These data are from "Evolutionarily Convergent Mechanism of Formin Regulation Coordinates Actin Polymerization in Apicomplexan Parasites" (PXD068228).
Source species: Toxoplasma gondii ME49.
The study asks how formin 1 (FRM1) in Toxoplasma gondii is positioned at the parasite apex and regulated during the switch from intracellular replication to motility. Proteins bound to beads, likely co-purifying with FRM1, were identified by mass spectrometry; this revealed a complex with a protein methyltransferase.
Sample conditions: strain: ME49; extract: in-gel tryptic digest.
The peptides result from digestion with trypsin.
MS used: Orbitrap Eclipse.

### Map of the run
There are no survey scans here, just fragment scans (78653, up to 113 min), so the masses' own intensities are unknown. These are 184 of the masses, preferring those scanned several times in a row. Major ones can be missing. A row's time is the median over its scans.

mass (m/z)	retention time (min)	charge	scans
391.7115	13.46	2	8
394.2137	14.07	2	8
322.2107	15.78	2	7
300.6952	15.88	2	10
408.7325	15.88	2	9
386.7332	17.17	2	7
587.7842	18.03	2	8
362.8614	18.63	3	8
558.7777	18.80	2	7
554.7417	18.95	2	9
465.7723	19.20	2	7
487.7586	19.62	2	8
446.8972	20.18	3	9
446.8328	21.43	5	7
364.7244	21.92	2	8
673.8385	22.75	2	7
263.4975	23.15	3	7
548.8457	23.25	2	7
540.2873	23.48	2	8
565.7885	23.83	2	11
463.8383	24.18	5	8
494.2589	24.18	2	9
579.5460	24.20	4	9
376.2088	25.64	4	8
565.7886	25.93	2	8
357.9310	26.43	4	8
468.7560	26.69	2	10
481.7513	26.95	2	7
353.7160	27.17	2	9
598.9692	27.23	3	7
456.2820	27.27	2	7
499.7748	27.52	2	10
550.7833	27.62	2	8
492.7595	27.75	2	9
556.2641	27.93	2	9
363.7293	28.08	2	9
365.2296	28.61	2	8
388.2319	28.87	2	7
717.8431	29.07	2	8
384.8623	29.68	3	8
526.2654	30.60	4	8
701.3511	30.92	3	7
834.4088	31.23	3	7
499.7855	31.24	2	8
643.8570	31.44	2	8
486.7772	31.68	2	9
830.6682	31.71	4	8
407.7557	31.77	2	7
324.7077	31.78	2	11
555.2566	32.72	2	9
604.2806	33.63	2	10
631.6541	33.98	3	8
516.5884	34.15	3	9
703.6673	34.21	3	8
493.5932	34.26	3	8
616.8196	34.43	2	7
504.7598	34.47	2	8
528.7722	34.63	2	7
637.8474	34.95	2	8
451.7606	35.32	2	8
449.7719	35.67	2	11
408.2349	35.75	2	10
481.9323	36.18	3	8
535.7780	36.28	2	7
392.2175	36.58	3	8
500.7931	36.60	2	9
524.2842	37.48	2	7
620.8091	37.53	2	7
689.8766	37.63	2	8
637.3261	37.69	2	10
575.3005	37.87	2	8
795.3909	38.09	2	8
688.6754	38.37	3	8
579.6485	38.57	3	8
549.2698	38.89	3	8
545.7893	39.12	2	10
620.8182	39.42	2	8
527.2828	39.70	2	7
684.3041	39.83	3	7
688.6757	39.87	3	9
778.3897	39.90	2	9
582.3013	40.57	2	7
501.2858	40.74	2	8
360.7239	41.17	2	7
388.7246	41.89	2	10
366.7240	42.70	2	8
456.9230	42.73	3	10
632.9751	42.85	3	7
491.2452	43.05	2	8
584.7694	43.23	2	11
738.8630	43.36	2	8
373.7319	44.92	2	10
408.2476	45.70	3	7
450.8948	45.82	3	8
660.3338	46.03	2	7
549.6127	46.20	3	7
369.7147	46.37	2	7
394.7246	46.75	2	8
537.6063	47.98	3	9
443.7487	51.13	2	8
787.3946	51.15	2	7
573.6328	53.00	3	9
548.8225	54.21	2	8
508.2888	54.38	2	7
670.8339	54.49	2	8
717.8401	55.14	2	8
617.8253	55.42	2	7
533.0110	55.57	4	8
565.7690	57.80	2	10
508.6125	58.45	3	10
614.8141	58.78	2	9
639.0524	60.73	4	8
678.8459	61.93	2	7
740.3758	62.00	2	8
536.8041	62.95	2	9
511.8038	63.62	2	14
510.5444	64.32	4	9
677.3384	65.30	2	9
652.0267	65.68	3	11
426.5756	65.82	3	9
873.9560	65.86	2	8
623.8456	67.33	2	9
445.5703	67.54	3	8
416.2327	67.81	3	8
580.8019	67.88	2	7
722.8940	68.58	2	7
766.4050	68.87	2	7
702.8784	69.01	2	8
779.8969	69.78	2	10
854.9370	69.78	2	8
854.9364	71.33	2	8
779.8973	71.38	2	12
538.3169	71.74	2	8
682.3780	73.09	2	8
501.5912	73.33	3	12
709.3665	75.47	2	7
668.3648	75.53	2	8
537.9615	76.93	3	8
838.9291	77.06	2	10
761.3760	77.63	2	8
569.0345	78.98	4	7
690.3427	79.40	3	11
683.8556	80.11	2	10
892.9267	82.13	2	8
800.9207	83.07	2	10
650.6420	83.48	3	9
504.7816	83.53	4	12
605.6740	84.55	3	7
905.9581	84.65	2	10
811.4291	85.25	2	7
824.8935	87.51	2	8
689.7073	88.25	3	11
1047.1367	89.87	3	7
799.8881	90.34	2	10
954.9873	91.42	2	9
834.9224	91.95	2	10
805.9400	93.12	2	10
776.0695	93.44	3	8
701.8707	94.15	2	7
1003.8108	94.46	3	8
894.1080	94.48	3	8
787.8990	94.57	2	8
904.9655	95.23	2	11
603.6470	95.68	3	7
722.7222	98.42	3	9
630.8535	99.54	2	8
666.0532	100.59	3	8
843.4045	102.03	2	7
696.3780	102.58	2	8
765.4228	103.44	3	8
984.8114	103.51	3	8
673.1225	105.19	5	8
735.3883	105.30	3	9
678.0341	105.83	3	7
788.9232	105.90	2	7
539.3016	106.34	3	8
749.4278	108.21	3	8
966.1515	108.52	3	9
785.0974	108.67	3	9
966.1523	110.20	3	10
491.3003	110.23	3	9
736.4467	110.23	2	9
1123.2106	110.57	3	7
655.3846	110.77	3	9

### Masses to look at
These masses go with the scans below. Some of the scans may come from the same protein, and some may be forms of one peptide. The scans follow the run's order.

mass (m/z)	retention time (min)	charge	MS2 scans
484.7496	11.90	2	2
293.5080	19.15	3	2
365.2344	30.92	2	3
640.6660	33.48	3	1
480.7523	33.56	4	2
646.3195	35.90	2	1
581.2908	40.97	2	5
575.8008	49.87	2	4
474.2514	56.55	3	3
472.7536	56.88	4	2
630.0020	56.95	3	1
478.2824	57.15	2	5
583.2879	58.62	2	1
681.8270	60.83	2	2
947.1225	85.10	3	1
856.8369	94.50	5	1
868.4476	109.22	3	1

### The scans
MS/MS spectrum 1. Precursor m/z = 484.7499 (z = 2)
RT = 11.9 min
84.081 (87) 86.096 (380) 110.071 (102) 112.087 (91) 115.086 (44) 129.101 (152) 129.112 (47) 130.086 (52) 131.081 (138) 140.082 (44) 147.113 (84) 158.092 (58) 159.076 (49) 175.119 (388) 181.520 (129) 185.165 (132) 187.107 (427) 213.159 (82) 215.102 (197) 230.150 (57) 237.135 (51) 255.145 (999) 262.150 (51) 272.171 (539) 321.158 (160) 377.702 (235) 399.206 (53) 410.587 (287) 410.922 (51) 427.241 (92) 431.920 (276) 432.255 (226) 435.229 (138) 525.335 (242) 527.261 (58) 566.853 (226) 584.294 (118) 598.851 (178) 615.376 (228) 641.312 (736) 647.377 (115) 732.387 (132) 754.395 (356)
Fragment matches:
imm(L/I)	86.096
imm(H)	110.071
imm(R-NH3)	112.087
imm(R)	129.112
y1-NH3	158.092
y1	175.119
int VI-CO	185.165
a2	187.107
int VI	213.159
b2	215.102
y2	262.150
y6++	321.158
y7++	377.702
y3	399.206
y8++	427.241
y4	527.261
y5	584.294
y6	641.312
y7	754.395
Sequence: DVIGGQHSR, 0.99

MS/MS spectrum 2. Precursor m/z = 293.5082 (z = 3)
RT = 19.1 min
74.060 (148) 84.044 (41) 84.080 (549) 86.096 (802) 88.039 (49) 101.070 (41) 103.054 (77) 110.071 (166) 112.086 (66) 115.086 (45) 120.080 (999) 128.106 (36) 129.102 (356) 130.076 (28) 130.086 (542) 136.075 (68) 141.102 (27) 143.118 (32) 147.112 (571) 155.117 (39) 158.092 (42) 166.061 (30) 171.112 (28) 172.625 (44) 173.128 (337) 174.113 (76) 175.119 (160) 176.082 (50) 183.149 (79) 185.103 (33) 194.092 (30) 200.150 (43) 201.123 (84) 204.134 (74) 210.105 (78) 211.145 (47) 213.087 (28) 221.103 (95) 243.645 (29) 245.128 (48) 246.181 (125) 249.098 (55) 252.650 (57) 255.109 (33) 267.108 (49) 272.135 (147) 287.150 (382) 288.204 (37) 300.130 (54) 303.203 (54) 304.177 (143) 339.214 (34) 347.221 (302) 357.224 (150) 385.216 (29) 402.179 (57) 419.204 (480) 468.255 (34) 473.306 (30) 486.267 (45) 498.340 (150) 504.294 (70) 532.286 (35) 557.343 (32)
Fragment matches:
y1++	74.060
imm(K-NH3)	84.080
imm(L/I)	86.096
imm(D)	88.039
imm(R-NH3)	112.086
imm(F)	120.080
y1-H2O	129.102
y1-NH3	130.086
y1	147.112
int TV-CO	173.128
int TV	201.123
b3++	210.105
y2	246.181
int RD	272.135
b2-NH3	287.150
b2	304.177
int RDL	385.216
b3-NH3	402.179
b3	419.204
int RDLT	486.267
a4	504.294
b4	532.286
Sequence: FRDLTVK, 0.90

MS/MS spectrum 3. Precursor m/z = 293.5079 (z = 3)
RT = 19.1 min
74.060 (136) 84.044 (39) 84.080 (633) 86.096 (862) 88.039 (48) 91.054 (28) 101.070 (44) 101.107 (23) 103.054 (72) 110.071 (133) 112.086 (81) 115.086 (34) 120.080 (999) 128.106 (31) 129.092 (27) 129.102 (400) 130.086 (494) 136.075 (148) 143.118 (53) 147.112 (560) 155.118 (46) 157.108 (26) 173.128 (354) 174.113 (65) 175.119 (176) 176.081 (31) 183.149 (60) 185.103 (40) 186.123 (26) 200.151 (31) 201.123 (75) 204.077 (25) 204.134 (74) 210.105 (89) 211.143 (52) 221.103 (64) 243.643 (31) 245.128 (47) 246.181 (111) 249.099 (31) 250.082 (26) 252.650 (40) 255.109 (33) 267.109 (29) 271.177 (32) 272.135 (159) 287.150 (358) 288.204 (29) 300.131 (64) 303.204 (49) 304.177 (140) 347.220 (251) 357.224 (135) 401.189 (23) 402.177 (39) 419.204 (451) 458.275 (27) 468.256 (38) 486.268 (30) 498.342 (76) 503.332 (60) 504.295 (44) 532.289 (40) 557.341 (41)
The same precursor as scan 2 and at about the same time. Shared peaks include scan 2's b2, b3, b3++, b4, y1, y1++ and y2.
Fragment matches:
y1++	74.060
imm(K-NH3)	84.080
imm(L/I)	86.096
imm(D)	88.039
imm(K)	101.107
imm(R-NH3)	112.086
imm(F)	120.080
y1-H2O	129.102
y1-NH3	130.086
y1	147.112
int TV-CO	173.128
int TV	201.123
b3++	210.105
y2	246.181
int RD	272.135
b2-NH3	287.150
b2	304.177
b3-H2O	401.189
b3-NH3	402.177
b3	419.204
int RDLT	486.268
a4	504.295
b4	532.289
Sequence: FRDLTVK, 0.90

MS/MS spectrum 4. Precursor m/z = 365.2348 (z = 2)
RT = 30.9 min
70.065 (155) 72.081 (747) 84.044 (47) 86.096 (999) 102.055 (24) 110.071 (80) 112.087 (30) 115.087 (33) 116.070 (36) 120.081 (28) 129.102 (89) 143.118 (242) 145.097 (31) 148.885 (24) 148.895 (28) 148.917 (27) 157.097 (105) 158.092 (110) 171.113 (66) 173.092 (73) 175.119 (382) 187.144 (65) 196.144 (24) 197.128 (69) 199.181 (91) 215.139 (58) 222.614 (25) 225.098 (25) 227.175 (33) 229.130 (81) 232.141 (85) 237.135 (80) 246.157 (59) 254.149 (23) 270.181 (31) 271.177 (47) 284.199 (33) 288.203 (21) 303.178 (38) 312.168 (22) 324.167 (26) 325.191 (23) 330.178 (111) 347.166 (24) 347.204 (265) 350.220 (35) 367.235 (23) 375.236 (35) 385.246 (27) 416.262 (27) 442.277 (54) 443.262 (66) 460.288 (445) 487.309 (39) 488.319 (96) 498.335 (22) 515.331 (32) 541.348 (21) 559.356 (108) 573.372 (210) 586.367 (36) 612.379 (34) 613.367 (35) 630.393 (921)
Fragment matches:
imm(V)	72.081
imm(L/I)	86.096
imm(R-NH3)	112.087
a2	129.102
int GL-CO	143.118
int TA-CO	145.097
b2	157.097
y1-NH3	158.092
int GL	171.113
int TA	173.092
y1	175.119
int LT-CO	187.144
int LT-H2O	197.128
int LL-CO	199.181
int LT	215.139
int LL	227.175
y2-NH3	229.130
y2	246.157
b3	270.181
int GLL	284.199
y3-NH3	330.178
y3	347.204
int GLLT	385.246
y4-H2O	442.277
y4-NH3	443.262
y4	460.288
y5	573.372
y6-H2O	612.379
y6-NH3	613.367
y6	630.393
Sequence: VGLLTAR, 0.99

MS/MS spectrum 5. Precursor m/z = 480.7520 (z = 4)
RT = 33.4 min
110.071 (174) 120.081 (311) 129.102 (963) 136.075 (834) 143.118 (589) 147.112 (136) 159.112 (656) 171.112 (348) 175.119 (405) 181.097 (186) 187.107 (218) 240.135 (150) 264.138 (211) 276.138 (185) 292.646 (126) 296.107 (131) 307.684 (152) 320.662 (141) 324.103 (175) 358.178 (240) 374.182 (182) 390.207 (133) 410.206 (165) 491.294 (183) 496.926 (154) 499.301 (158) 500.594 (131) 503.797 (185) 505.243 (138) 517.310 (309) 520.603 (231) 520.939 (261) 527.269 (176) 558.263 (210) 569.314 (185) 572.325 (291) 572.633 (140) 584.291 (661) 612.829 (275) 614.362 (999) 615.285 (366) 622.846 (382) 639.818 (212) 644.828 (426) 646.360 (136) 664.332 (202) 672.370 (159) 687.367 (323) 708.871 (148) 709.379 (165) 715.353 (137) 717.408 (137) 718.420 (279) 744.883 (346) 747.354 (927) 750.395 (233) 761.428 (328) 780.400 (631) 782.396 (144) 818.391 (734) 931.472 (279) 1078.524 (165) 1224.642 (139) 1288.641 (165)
Fragment matches:
imm(H)	110.071
imm(Y)	136.075
a2	143.118
b2	171.112
y1	175.119
b3-H2O	240.135
y4++	264.138
y5++	292.646
int PLM(+15.99)	358.178
y6++	374.182
y3	390.207
y4	527.269
y5	584.291
y11-CH4SO++	612.829
y11++	644.828
y12++	708.871
y6	747.354
y13-CH4SO++	750.395
y13++	782.396
y7	818.391
y8	931.472
y9	1078.524
y11-CH4SO	1224.642
y11	1288.641
Sequence: VASVM(+15.99)KPLM(+15.99)IAYGHQSR, 0.99

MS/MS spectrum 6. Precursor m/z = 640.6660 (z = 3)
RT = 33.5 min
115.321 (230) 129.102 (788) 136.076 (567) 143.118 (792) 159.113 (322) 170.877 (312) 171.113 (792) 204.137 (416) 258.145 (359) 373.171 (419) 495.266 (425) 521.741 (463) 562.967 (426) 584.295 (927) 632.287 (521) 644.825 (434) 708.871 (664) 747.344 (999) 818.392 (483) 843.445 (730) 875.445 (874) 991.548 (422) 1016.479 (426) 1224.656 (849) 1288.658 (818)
Same neutral mass as scan 5, at another charge and at about the same time. The peaks in common include that scan's b2, y5, y6, y7, y11, y11++ and y12++.
Fragment matches:
imm(Y)	136.076
a2	143.118
b2	171.113
b3	258.145
b9++	495.266
y5	584.295
y11++	644.825
y12++	708.871
y6	747.344
y7	818.392
y15-CH4SO++	843.445
y15++	875.445
y11-CH4SO	1224.656
y11	1288.658
Sequence: VASVM(+15.99)KPLM(+15.99)IAYGHQSR, 0.99

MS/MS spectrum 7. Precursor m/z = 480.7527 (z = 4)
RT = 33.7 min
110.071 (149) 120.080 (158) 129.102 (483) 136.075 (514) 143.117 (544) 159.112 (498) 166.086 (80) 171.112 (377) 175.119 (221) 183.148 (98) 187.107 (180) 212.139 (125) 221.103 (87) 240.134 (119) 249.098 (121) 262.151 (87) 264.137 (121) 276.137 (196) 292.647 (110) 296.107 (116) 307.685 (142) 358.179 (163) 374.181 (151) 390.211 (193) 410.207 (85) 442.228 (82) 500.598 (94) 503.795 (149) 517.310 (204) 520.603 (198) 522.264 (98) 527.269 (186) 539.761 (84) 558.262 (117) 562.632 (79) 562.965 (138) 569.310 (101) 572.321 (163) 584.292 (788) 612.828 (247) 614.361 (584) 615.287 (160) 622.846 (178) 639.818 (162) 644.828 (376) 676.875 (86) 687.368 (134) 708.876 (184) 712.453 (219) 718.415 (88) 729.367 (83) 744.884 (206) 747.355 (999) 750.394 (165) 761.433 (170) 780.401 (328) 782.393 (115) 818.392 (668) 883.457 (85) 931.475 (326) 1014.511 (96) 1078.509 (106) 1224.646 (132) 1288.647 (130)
The same precursor as scan 5 and at about the same time. Recurring here: scan 5's y6++, y7, y8, y9, y11, y11++, y12++ and y13++.
Fragment matches:
imm(H)	110.071
imm(Y)	136.075
a2	143.117
int SV-CO	159.112
b2	171.112
y1	175.119
int SV	187.107
b3-H2O	240.134
y2	262.151
y4++	264.137
int M(+15.99)K	276.137
y5++	292.647
int PLM(+15.99)	358.179
y6++	374.181
y3	390.211
y4	527.269
y9++	539.761
y5	584.292
y11-CH4SO++	612.828
y11++	644.828
y12-CH4SO++	676.875
y12++	708.876
y6	747.355
y13-CH4SO++	750.394
y13++	782.393
y7	818.392
y8	931.475
y9-CH4SO	1014.511
y9	1078.509
y11-CH4SO	1224.646
y11	1288.647
Sequence: VASVM(+15.99)KPLM(+15.99)IAYGHQSR, 0.99

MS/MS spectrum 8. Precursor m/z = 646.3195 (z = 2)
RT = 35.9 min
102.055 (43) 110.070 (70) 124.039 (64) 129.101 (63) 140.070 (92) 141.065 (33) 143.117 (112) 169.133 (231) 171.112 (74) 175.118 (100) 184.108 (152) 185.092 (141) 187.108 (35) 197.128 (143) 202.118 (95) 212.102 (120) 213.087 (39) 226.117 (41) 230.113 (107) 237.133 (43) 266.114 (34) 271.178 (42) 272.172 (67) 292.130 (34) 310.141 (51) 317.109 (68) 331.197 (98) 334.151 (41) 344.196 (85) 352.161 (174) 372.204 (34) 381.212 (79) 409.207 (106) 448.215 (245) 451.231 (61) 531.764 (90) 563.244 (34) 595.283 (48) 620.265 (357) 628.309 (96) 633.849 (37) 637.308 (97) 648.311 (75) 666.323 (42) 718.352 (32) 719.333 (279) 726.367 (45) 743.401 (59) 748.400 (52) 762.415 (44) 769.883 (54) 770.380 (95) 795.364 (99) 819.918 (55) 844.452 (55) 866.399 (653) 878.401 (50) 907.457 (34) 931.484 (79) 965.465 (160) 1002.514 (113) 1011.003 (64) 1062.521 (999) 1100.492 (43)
Fragment matches:
imm(E)	102.055
int PV-CO	169.133
y1	175.118
int PV	197.128
a2	202.118
b2-H2O	212.102
b2-NH3	213.087
b2	230.113
b3-NH3	310.141
int GDSG	317.109
int PVF	344.196
b4-NH3	409.207
y4	448.215
y10++	531.764
y5	563.244
y6	620.265
parent-H2O++	637.308
y7	719.333
y8	866.399
y9	965.465
y10	1062.521
b11-NH3	1100.492
Sequence: QTPVFVGDSGER, 0.99

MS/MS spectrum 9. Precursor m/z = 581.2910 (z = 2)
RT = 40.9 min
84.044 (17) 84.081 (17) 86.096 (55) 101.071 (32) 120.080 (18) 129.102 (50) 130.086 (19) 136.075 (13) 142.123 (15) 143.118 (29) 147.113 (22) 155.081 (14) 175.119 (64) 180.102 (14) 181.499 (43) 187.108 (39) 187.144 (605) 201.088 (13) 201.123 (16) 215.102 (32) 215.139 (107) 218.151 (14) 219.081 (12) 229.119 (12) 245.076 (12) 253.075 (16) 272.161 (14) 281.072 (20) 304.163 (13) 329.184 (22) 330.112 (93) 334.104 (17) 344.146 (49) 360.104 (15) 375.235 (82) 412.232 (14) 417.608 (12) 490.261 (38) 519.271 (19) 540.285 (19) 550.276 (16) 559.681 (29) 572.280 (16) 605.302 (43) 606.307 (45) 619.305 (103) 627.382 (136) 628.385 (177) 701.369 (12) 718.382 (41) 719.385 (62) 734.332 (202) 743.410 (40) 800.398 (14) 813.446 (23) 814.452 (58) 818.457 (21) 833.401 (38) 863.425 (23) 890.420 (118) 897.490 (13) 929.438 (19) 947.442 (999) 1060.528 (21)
Fragment matches:
imm(E-H2O)	84.044
imm(L/I)	86.096
y1	175.119
int VD-CO	187.108
a2	187.144
int LS	201.123
int VD	215.102
b2	215.139
int DL	229.119
int DE	245.076
b3	272.161
b4	329.184
int VDE	344.146
int DED	360.104
y3	375.235
y4	490.261
y5	619.305
y6	734.332
y7	833.401
y8	890.420
y9-H2O	929.438
y9	947.442
y10	1060.528
Sequence: TLGGVDEDLSR, 0.99

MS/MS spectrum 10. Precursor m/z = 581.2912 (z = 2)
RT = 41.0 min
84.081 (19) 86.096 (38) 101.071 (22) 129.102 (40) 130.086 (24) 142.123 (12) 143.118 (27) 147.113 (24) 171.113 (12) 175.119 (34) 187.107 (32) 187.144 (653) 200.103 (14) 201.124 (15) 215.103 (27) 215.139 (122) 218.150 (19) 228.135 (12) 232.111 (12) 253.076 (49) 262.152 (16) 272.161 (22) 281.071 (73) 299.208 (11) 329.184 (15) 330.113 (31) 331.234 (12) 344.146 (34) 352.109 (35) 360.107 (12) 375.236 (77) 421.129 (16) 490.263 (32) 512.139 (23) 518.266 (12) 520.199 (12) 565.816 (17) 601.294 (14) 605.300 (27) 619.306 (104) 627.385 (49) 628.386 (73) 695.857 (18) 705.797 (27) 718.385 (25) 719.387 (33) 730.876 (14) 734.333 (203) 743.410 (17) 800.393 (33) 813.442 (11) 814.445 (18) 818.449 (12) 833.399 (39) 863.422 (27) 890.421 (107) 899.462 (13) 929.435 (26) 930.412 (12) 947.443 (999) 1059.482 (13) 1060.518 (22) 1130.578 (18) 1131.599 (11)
The same precursor as scan 9 and at about the same time. The peaks in common include that scan's y1, y3, y4, y5, y6, y7, y8 and y9.
Fragment matches:
imm(L/I)	86.096
int LG-CO	143.118
int LG	171.113
y1	175.119
int VD-CO	187.107
a2	187.144
int LS	201.124
int VD	215.103
b2	215.139
int LGG	228.135
y2	262.152
b3	272.161
b4	329.184
int VDE	344.146
int DED	360.107
y3	375.236
y4	490.263
y5-H2O	601.294
y5	619.306
y6	734.333
y7	833.399
y8	890.421
y9-H2O	929.435
y9-NH3	930.412
y9	947.443
Sequence: TLGGVDEDLSR, 0.99

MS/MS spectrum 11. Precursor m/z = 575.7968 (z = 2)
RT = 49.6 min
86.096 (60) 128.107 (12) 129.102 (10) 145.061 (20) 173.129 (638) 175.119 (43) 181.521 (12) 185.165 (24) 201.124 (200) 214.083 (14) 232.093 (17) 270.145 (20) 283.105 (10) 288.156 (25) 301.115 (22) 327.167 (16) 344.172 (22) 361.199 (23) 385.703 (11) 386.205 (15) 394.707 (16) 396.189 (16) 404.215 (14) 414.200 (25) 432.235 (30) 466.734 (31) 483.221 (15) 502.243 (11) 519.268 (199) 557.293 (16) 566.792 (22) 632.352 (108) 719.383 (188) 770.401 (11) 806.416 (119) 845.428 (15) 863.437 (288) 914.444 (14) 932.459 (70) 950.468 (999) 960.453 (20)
Fragment matches:
imm(L/I)	86.096
int SG	145.061
a2	173.129
y1	175.119
b2	201.124
int SGS-H2O	214.083
int SGS	232.093
b3-H2O	270.145
b3	288.156
b4-H2O	327.167
y2-NH3	344.172
y2	361.199
y7-H2O++	394.707
b5-H2O	414.200
y3	432.235
y9-H2O++	466.734
y4-NH3	502.243
y4	519.268
parent-H2O++	566.792
y5	632.352
y6	719.383
y7	806.416
y8-H2O	845.428
y8	863.437
y9-H2O	932.459
y9	950.468
Sequence: SLSGSSISAWR, 0.99

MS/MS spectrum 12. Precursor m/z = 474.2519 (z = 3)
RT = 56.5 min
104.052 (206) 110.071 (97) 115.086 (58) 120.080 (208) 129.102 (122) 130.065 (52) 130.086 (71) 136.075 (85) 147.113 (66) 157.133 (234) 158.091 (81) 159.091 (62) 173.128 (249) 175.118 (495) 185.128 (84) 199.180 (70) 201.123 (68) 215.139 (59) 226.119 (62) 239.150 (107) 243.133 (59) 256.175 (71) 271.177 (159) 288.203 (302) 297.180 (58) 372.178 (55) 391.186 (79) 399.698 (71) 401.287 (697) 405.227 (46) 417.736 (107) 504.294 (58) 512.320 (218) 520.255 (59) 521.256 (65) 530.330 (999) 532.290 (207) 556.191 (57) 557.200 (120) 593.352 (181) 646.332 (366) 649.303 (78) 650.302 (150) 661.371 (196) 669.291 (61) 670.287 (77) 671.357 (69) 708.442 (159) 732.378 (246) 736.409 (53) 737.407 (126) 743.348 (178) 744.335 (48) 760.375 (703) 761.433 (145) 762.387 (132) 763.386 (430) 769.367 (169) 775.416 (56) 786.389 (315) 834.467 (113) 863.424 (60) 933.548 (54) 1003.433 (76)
Fragment matches:
imm(M)	104.052
b2-NH3++	120.080
y1-NH3	158.091
y1	175.118
int EL-CO	215.139
b2-NH3	239.150
int EL	243.133
b2	256.175
y2-NH3	271.177
y2	288.203
b6-NH3++	372.178
y3	401.287
a4	504.294
y4-H2O	512.320
y4	530.330
b4	532.290
b5	646.332
y5	661.371
a6	732.378
b6-NH3	743.348
b6	760.375
y6	775.416
b8-NH3	1003.433
Sequence: VRFENNMELLR, 0.99

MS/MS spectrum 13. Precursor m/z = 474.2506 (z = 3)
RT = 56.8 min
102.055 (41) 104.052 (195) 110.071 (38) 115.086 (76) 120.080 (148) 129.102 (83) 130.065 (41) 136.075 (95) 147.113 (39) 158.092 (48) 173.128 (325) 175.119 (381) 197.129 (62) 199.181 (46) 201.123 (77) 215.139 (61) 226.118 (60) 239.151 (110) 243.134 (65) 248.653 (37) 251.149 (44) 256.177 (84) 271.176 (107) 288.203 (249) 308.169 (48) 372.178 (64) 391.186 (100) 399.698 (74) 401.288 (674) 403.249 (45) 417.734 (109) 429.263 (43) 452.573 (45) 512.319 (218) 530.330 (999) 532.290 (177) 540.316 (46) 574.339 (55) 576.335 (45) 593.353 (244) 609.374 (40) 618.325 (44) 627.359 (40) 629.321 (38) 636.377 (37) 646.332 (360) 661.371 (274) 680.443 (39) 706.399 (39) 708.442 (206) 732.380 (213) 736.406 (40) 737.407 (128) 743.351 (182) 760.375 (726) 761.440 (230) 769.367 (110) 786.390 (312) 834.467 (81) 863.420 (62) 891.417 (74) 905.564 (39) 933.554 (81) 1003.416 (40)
The same precursor as scan 12 and at about the same time. The peaks in common include scan 12's b4, b5, b6, y1, y2, y3, y4 and y5.
Fragment matches:
imm(E)	102.055
imm(M)	104.052
b2-NH3++	120.080
y1-NH3	158.092
y1	175.119
int EL-CO	215.139
b2-NH3	239.151
int EL	243.134
b2	256.177
y2-NH3	271.176
y2	288.203
b6-NH3++	372.178
y3	401.288
b3	403.249
y4-H2O	512.319
y4	530.330
b4	532.290
b5	646.332
y5	661.371
a6	732.380
b6-NH3	743.351
b6	760.375
a7	863.420
b7	891.417
Sequence: VRFENNMELLR, 0.99

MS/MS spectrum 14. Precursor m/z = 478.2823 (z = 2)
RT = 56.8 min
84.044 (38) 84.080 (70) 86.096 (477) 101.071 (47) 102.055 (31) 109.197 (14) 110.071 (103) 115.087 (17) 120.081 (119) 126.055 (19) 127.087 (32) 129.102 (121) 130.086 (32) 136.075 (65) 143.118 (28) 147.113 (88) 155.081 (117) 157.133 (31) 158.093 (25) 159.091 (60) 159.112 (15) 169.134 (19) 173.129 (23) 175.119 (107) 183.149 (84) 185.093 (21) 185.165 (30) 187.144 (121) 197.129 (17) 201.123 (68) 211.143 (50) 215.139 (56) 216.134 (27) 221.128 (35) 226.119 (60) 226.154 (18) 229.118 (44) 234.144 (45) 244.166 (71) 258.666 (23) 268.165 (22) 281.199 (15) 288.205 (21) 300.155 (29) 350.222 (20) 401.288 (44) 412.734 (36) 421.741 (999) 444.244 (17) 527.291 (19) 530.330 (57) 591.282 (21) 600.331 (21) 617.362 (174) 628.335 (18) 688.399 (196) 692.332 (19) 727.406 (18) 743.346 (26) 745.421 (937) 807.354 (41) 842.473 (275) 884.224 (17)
Fragment matches:
imm(E-H2O)	84.044
imm(L/I)	86.096
imm(E)	102.055
int PG-CO	127.087
int PG	155.081
y1-NH3	158.093
y1	175.119
a2	183.149
b2	211.143
int PGA	226.119
b3	268.165
y2	288.205
y3	401.288
y8-H2O++	412.734
y8++	421.741
y4	530.330
y5-NH3	600.331
y5	617.362
y6	688.399
y7-H2O	727.406
y7	745.421
y8	842.473
Sequence: LPGASELLR, 0.99
Likely also present: TLVEALDTM(+15.99)EAPK/3 at m/z 478.58, with y1 147.113, b2 215.139, y2 244.166, y4 444.244, y5 591.282, y6 692.332, y7 807.354

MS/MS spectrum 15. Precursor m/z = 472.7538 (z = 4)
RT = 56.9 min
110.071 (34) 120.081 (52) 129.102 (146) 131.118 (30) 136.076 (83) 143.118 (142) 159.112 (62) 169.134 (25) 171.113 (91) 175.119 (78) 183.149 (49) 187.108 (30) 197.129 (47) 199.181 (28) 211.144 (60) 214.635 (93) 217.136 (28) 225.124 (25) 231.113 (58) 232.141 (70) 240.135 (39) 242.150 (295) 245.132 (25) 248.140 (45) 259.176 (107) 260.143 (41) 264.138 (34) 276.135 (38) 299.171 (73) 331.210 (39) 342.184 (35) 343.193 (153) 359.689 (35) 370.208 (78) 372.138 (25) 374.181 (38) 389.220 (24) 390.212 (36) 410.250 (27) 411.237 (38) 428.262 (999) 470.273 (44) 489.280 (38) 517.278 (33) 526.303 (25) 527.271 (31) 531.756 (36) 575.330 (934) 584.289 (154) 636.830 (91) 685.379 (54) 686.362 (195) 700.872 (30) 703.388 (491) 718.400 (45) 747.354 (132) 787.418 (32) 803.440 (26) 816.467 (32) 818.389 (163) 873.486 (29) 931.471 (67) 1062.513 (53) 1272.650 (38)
Compared with scan 6, this peptide measures about 31.99 Da lighter. Recurring here: that scan's b2, y5, y6 and y7.
Fragment matches:
imm(H)	110.071
imm(Y)	136.076
a2	143.118
b2	171.113
y1	175.119
b3-H2O	240.135
y4++	264.138
int PLM	342.184
y6++	374.181
y3	390.212
int PLMIA	526.303
y4	527.271
y9++	531.756
y5	584.289
y11++	636.830
y12++	700.872
y6	747.354
y7	818.389
y8	931.471
y9	1062.513
y11	1272.650
Sequence: VASVMKPLMIAYGHQSR, 0.99

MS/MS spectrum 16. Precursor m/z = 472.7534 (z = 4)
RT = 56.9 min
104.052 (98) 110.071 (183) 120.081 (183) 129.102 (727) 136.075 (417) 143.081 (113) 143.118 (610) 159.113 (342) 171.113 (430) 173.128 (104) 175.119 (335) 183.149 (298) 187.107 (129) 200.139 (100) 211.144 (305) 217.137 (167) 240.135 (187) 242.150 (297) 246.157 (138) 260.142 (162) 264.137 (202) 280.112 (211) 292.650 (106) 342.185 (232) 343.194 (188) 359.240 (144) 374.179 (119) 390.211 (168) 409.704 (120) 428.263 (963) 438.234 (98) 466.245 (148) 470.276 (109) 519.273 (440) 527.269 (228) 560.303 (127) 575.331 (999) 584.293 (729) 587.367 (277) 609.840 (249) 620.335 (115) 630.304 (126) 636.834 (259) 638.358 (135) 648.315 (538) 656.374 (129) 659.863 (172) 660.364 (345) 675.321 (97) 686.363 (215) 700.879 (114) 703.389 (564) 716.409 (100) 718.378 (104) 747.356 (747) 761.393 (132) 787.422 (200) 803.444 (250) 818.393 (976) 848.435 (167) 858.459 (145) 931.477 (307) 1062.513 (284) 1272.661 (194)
The same precursor as scan 15 and at about the same time. Shared peaks include scan 15's y6, y6++, y7, y8, y9, y11, y11++ and y12++.
Fragment matches:
imm(M)	104.052
imm(H)	110.071
imm(Y)	136.075
a2	143.118
int SV-CO	159.113
b2	171.113
y1	175.119
int PL-CO	183.149
int SV	187.107
int PL	211.144
b3-H2O	240.135
int MK	260.142
y4++	264.137
y5++	292.650
int PLM	342.185
y6++	374.179
y3	390.211
y7++	409.704
y8++	466.245
y4	527.269
y5	584.293
y11++	636.834
y12++	700.879
y6	747.356
y7	818.393
b16-H2O++	848.435
y8	931.477
y9	1062.513
y11	1272.661
Sequence: VASVMKPLMIAYGHQSR, 0.99

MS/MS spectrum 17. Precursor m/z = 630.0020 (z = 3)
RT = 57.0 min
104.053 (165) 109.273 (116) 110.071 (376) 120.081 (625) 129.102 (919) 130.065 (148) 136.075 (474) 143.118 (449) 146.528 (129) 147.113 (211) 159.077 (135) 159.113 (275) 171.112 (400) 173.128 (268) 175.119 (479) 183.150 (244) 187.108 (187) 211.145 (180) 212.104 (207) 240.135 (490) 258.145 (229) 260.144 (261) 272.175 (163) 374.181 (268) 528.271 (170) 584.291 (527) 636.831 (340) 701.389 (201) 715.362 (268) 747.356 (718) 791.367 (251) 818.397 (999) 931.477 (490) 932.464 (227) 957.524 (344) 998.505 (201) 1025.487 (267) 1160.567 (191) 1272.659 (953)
The same neutral mass as scan 16, at another charge and at about the same time. The peaks in common include that scan's y1, y5, y6, y6++, y7, y8, y11 and y11++.
Fragment matches:
imm(M)	104.053
imm(H)	110.071
imm(Y)	136.075
a2	143.118
int AS	159.077
int SV-CO	159.113
b2	171.112
y1	175.119
int PL-CO	183.150
int SV	187.108
int PL	211.145
b3-H2O	240.135
b3	258.145
int MK	260.144
y6++	374.181
y5	584.291
y11++	636.831
y6	747.356
y7	818.397
y8	931.477
b9	957.524
y11	1272.659
Sequence: VASVMKPLMIAYGHQSR, 0.99

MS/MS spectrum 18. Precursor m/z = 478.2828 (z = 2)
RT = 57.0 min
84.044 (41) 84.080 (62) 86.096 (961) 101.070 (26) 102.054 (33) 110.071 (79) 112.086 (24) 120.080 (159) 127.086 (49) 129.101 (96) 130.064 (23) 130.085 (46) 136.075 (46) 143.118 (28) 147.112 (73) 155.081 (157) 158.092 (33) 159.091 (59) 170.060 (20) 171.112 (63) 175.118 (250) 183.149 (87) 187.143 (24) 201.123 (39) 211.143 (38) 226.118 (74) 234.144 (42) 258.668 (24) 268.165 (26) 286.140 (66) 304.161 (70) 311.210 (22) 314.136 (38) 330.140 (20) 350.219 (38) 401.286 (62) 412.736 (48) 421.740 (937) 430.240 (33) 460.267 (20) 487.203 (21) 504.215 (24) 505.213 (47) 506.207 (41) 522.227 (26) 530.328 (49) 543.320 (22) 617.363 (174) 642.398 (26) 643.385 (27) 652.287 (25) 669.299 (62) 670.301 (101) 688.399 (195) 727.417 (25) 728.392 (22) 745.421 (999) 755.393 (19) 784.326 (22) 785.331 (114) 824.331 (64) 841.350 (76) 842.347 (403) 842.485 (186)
Same precursor as scan 14 and at about the same time. The peaks in common include scan 14's b3, y1, y3, y4, y5, y6, y7 and y8++.
Fragment matches:
imm(E-H2O)	84.044
imm(L/I)	86.096
imm(E)	102.054
imm(R-NH3)	112.086
int PG-CO	127.086
int PG	155.081
y1-NH3	158.092
y1	175.118
a2	183.149
b2	211.143
int PGA	226.118
b3	268.165
y3	401.286
y8-H2O++	412.736
y8++	421.740
y4	530.328
y5	617.363
y6	688.399
y7-H2O	727.417
y7-NH3	728.392
y7	745.421
Sequence: LPGASELLR, 0.99

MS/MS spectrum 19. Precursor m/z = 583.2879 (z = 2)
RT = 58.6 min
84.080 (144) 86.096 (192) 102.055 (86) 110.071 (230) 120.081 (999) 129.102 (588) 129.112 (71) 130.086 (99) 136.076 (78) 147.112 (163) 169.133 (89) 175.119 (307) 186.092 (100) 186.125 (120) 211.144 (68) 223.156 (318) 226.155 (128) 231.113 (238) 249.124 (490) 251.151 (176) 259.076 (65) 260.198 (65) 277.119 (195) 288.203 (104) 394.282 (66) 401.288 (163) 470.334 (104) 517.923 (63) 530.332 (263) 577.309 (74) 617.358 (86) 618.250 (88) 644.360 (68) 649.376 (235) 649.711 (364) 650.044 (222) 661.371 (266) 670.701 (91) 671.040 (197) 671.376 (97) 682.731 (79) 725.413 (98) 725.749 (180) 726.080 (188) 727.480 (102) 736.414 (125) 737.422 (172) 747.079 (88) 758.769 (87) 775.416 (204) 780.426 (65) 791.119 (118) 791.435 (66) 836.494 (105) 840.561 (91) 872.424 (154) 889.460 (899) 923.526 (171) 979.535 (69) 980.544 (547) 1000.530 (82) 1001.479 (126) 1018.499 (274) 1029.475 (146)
Relative to scan 13, this peptide measures about 255.17 Da lighter. Shared peaks include scan 13's y1, y2, y3, y4 and y5. Moved by the same mass: that scan's b4 to 277.119 (b2 here).
Fragment matches:
imm(L/I)	86.096
imm(E)	102.055
imm(F)	120.081
imm(R)	129.112
y1	175.119
a2	249.124
b2	277.119
y2	288.203
y3	401.288
y4	530.332
y5	661.371
y6	775.416
y7-NH3	872.424
y7	889.460
y8-NH3	1001.479
y8	1018.499
Sequence: FENNMELLR, 0.99

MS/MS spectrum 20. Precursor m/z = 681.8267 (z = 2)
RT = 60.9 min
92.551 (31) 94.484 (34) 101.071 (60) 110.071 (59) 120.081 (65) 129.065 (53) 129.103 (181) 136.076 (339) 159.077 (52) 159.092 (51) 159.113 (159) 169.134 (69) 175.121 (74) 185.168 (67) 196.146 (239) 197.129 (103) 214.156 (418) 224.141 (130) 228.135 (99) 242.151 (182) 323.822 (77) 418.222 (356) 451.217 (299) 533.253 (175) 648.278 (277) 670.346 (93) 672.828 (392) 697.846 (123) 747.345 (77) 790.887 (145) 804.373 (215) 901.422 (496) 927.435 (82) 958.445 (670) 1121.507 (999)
Fragment matches:
a1	101.071
imm(Y)	136.076
imm(W)	159.092
y1	175.121
a2	214.156
b2-H2O	224.141
b2	242.151
y3	418.222
y8++	451.217
y4	533.253
y5	648.278
parent-H2O++	672.828
y6	747.345
y7	804.373
y8	901.422
b9-H2O	927.435
y9	958.445
y10	1121.507
Sequence: QIYGPGVDDWGR, 0.99

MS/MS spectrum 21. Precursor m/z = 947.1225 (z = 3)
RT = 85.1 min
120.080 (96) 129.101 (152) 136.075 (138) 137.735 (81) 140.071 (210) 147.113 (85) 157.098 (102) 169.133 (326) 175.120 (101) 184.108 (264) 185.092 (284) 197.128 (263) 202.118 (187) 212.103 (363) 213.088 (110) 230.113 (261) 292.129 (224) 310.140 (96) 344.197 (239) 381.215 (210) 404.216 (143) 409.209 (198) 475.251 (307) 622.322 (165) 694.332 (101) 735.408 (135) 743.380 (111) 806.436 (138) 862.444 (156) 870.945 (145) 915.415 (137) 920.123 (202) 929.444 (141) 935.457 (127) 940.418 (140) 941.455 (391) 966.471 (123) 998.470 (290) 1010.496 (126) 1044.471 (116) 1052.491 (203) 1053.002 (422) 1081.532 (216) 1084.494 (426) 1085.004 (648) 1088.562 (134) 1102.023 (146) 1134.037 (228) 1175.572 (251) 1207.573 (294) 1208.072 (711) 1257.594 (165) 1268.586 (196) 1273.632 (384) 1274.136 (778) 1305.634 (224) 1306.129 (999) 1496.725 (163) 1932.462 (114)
Fragment matches:
imm(F)	120.080
y1-H2O	129.101
y1	147.113
a2	202.118
b2-H2O	212.103
b2-NH3	213.088
b2	230.113
b3-NH3	310.140
int PVF	344.197
y3	404.216
b4-NH3	409.209
y4	475.251
y5	622.322
y6	735.408
y7	806.436
y8-H2O	935.457
parent-NH3+++	941.455
y19-CH4SO++	966.471
y19++	998.470
y9	1010.496
b21-NH3++	1044.471
b21++	1053.002
y10	1081.532
y21++	1084.494
y21++ iso1	1085.004
y22++	1134.037
y23-CH4SO++	1175.572
y23++	1207.573
y23++ iso1	1208.072
b12	1273.632
y25++	1305.634
Sequence: QTPVFVGDSGERDVEAAAGM(+15.99)ALFAQEK, 0.99

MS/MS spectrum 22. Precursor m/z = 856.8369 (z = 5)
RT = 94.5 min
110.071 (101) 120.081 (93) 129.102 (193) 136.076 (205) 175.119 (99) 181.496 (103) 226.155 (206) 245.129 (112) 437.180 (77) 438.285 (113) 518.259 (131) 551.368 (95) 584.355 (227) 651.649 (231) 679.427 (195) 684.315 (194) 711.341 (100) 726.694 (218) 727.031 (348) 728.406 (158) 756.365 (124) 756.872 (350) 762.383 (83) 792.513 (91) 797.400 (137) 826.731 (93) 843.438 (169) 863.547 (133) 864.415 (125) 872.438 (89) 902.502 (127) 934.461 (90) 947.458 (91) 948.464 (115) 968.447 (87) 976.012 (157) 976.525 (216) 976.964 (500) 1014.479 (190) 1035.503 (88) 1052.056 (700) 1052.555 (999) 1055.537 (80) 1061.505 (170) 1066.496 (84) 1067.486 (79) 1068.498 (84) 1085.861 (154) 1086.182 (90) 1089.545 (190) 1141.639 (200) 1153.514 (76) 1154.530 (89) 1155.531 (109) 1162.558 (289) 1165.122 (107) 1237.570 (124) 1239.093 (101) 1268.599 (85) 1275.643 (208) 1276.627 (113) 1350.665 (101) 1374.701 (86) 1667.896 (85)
Fragment matches:
imm(H)	110.071
imm(F)	120.081
imm(Y)	136.076
y1	175.119
int PK	226.155
int HPSD	437.180
b4	438.285
y9++	518.259
b5	551.368
y18+++	651.649
b6	679.427
y6	684.315
y13++	711.341
y20+++	726.694
y20+++ iso1	727.031
b7	792.513
y7	797.400
b8	863.547
b16++	902.502
y8	934.461
y18-NH3++	968.447
y18++	976.964
y9	1035.503
b19++	1052.056
b19++ iso1	1052.555
y20++	1089.545
b10	1141.639
y11	1237.570
y23++	1239.093
y12	1350.665
Sequence: RIPALQLAYDVQANLHPSDPKPESFAALSDTHLYSAGMR, 0.90

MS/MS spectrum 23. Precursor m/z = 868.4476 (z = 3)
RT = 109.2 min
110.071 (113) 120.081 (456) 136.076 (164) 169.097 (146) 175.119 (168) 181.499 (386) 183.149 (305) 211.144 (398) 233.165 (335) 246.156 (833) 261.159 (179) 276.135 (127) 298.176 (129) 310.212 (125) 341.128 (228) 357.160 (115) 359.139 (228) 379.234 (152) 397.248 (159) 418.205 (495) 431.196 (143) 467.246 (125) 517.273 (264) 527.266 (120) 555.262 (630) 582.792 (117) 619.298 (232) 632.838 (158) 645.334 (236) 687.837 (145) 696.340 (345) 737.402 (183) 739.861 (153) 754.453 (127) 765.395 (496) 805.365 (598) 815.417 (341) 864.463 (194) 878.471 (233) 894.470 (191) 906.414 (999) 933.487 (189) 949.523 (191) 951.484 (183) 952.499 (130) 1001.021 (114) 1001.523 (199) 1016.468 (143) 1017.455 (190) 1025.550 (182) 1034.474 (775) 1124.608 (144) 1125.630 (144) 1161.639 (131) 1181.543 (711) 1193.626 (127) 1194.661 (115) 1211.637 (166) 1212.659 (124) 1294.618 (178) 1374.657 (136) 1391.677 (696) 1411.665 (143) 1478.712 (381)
Fragment matches:
imm(F)	120.081
y1	175.119
int LP-CO	183.149
int LP	211.144
a2	233.165
y2	246.156
b2	261.159
int FQ	276.135
int SPL	298.176
int VPL	310.212
int PTC(+57.02)-H2O	341.128
int C(+57.02)PV	357.160
int PTC(+57.02)	359.139
int PLVS	397.248
y4	418.205
y5	517.273
int PTC(+57.02)PV	555.262
b5	619.298
y6	645.334
y12-NH3++	687.837
y12++	696.340
y13++	739.861
y7	805.365
b7	815.417
y16++	894.470
y8	906.414
y9-H2O	1016.468
y9-NH3	1017.455
b9	1025.550
y9	1034.474
b10	1124.608
y10	1181.543
b11-H2O	1193.626
b11	1211.637
y11	1294.618
y12-NH3	1374.657
y12	1391.677
y13	1478.712
Sequence: FLPTC(+57.02)PVPLVSPLFQTC(+57.02)QVGDAR via the M+1 peak, 0.90

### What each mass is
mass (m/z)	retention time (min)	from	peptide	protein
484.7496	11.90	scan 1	DVIGGQHSR	Uncharacterized protein (S8EY22)
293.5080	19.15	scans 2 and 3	FRDLTVK	Uncharacterized protein (S8EY22)
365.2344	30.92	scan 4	VGLLTAR	Uncharacterized protein (S8EY22)
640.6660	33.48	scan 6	VASVM(+15.99)KPLM(+15.99)IAYGHQSR	Uncharacterized protein (S8EY22)
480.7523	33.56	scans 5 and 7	VASVM(+15.99)KPLM(+15.99)IAYGHQSR	Uncharacterized protein (S8EY22)
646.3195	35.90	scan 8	QTPVFVGDSGER	Uncharacterized protein (S8EY22)
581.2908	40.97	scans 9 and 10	TLGGVDEDLSR	Uncharacterized protein (S8EY22)
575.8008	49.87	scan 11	SLSGSSISAWR	Uncharacterized protein (S8EY22)
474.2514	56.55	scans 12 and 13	VRFENNMELLR	Uncharacterized protein (S8EY22)
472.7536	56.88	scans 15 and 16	VASVMKPLMIAYGHQSR	Uncharacterized protein (S8EY22)
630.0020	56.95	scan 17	VASVMKPLMIAYGHQSR	Uncharacterized protein (S8EY22)
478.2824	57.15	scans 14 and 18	LPGASELLR	Uncharacterized protein (S8EY22)
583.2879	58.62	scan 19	FENNMELLR	Uncharacterized protein (S8EY22)
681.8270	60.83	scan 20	QIYGPGVDDWGR	Uncharacterized protein (S8EY22)
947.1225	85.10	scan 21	QTPVFVGDSGERDVEAAAGM(+15.99)ALFAQEK	Uncharacterized protein (S8EY22)
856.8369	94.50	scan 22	RIPALQLAYDVQANLHPSDPKPESFAALSDTHLYSAGMR	Uncharacterized protein (S8EY22)
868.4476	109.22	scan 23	FLPTC(+57.02)PVPLVSPLFQTC(+57.02)QVGDAR via the M+1 peak	-

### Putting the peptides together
- Scans 1, 2, 3, 4, 5, 6, 7, 8, 9, 10, 11, 12, 13, 14, 15, 16, 17, 18, 19, 20, 21 and 22: 13 peptides of Uncharacterized protein (TGME49_312420, S8EY22). These scans cover residues 39-58, 89-99, 192-198, 227-258, 276-302, 343-398 and 432-438 of its 1086 residues.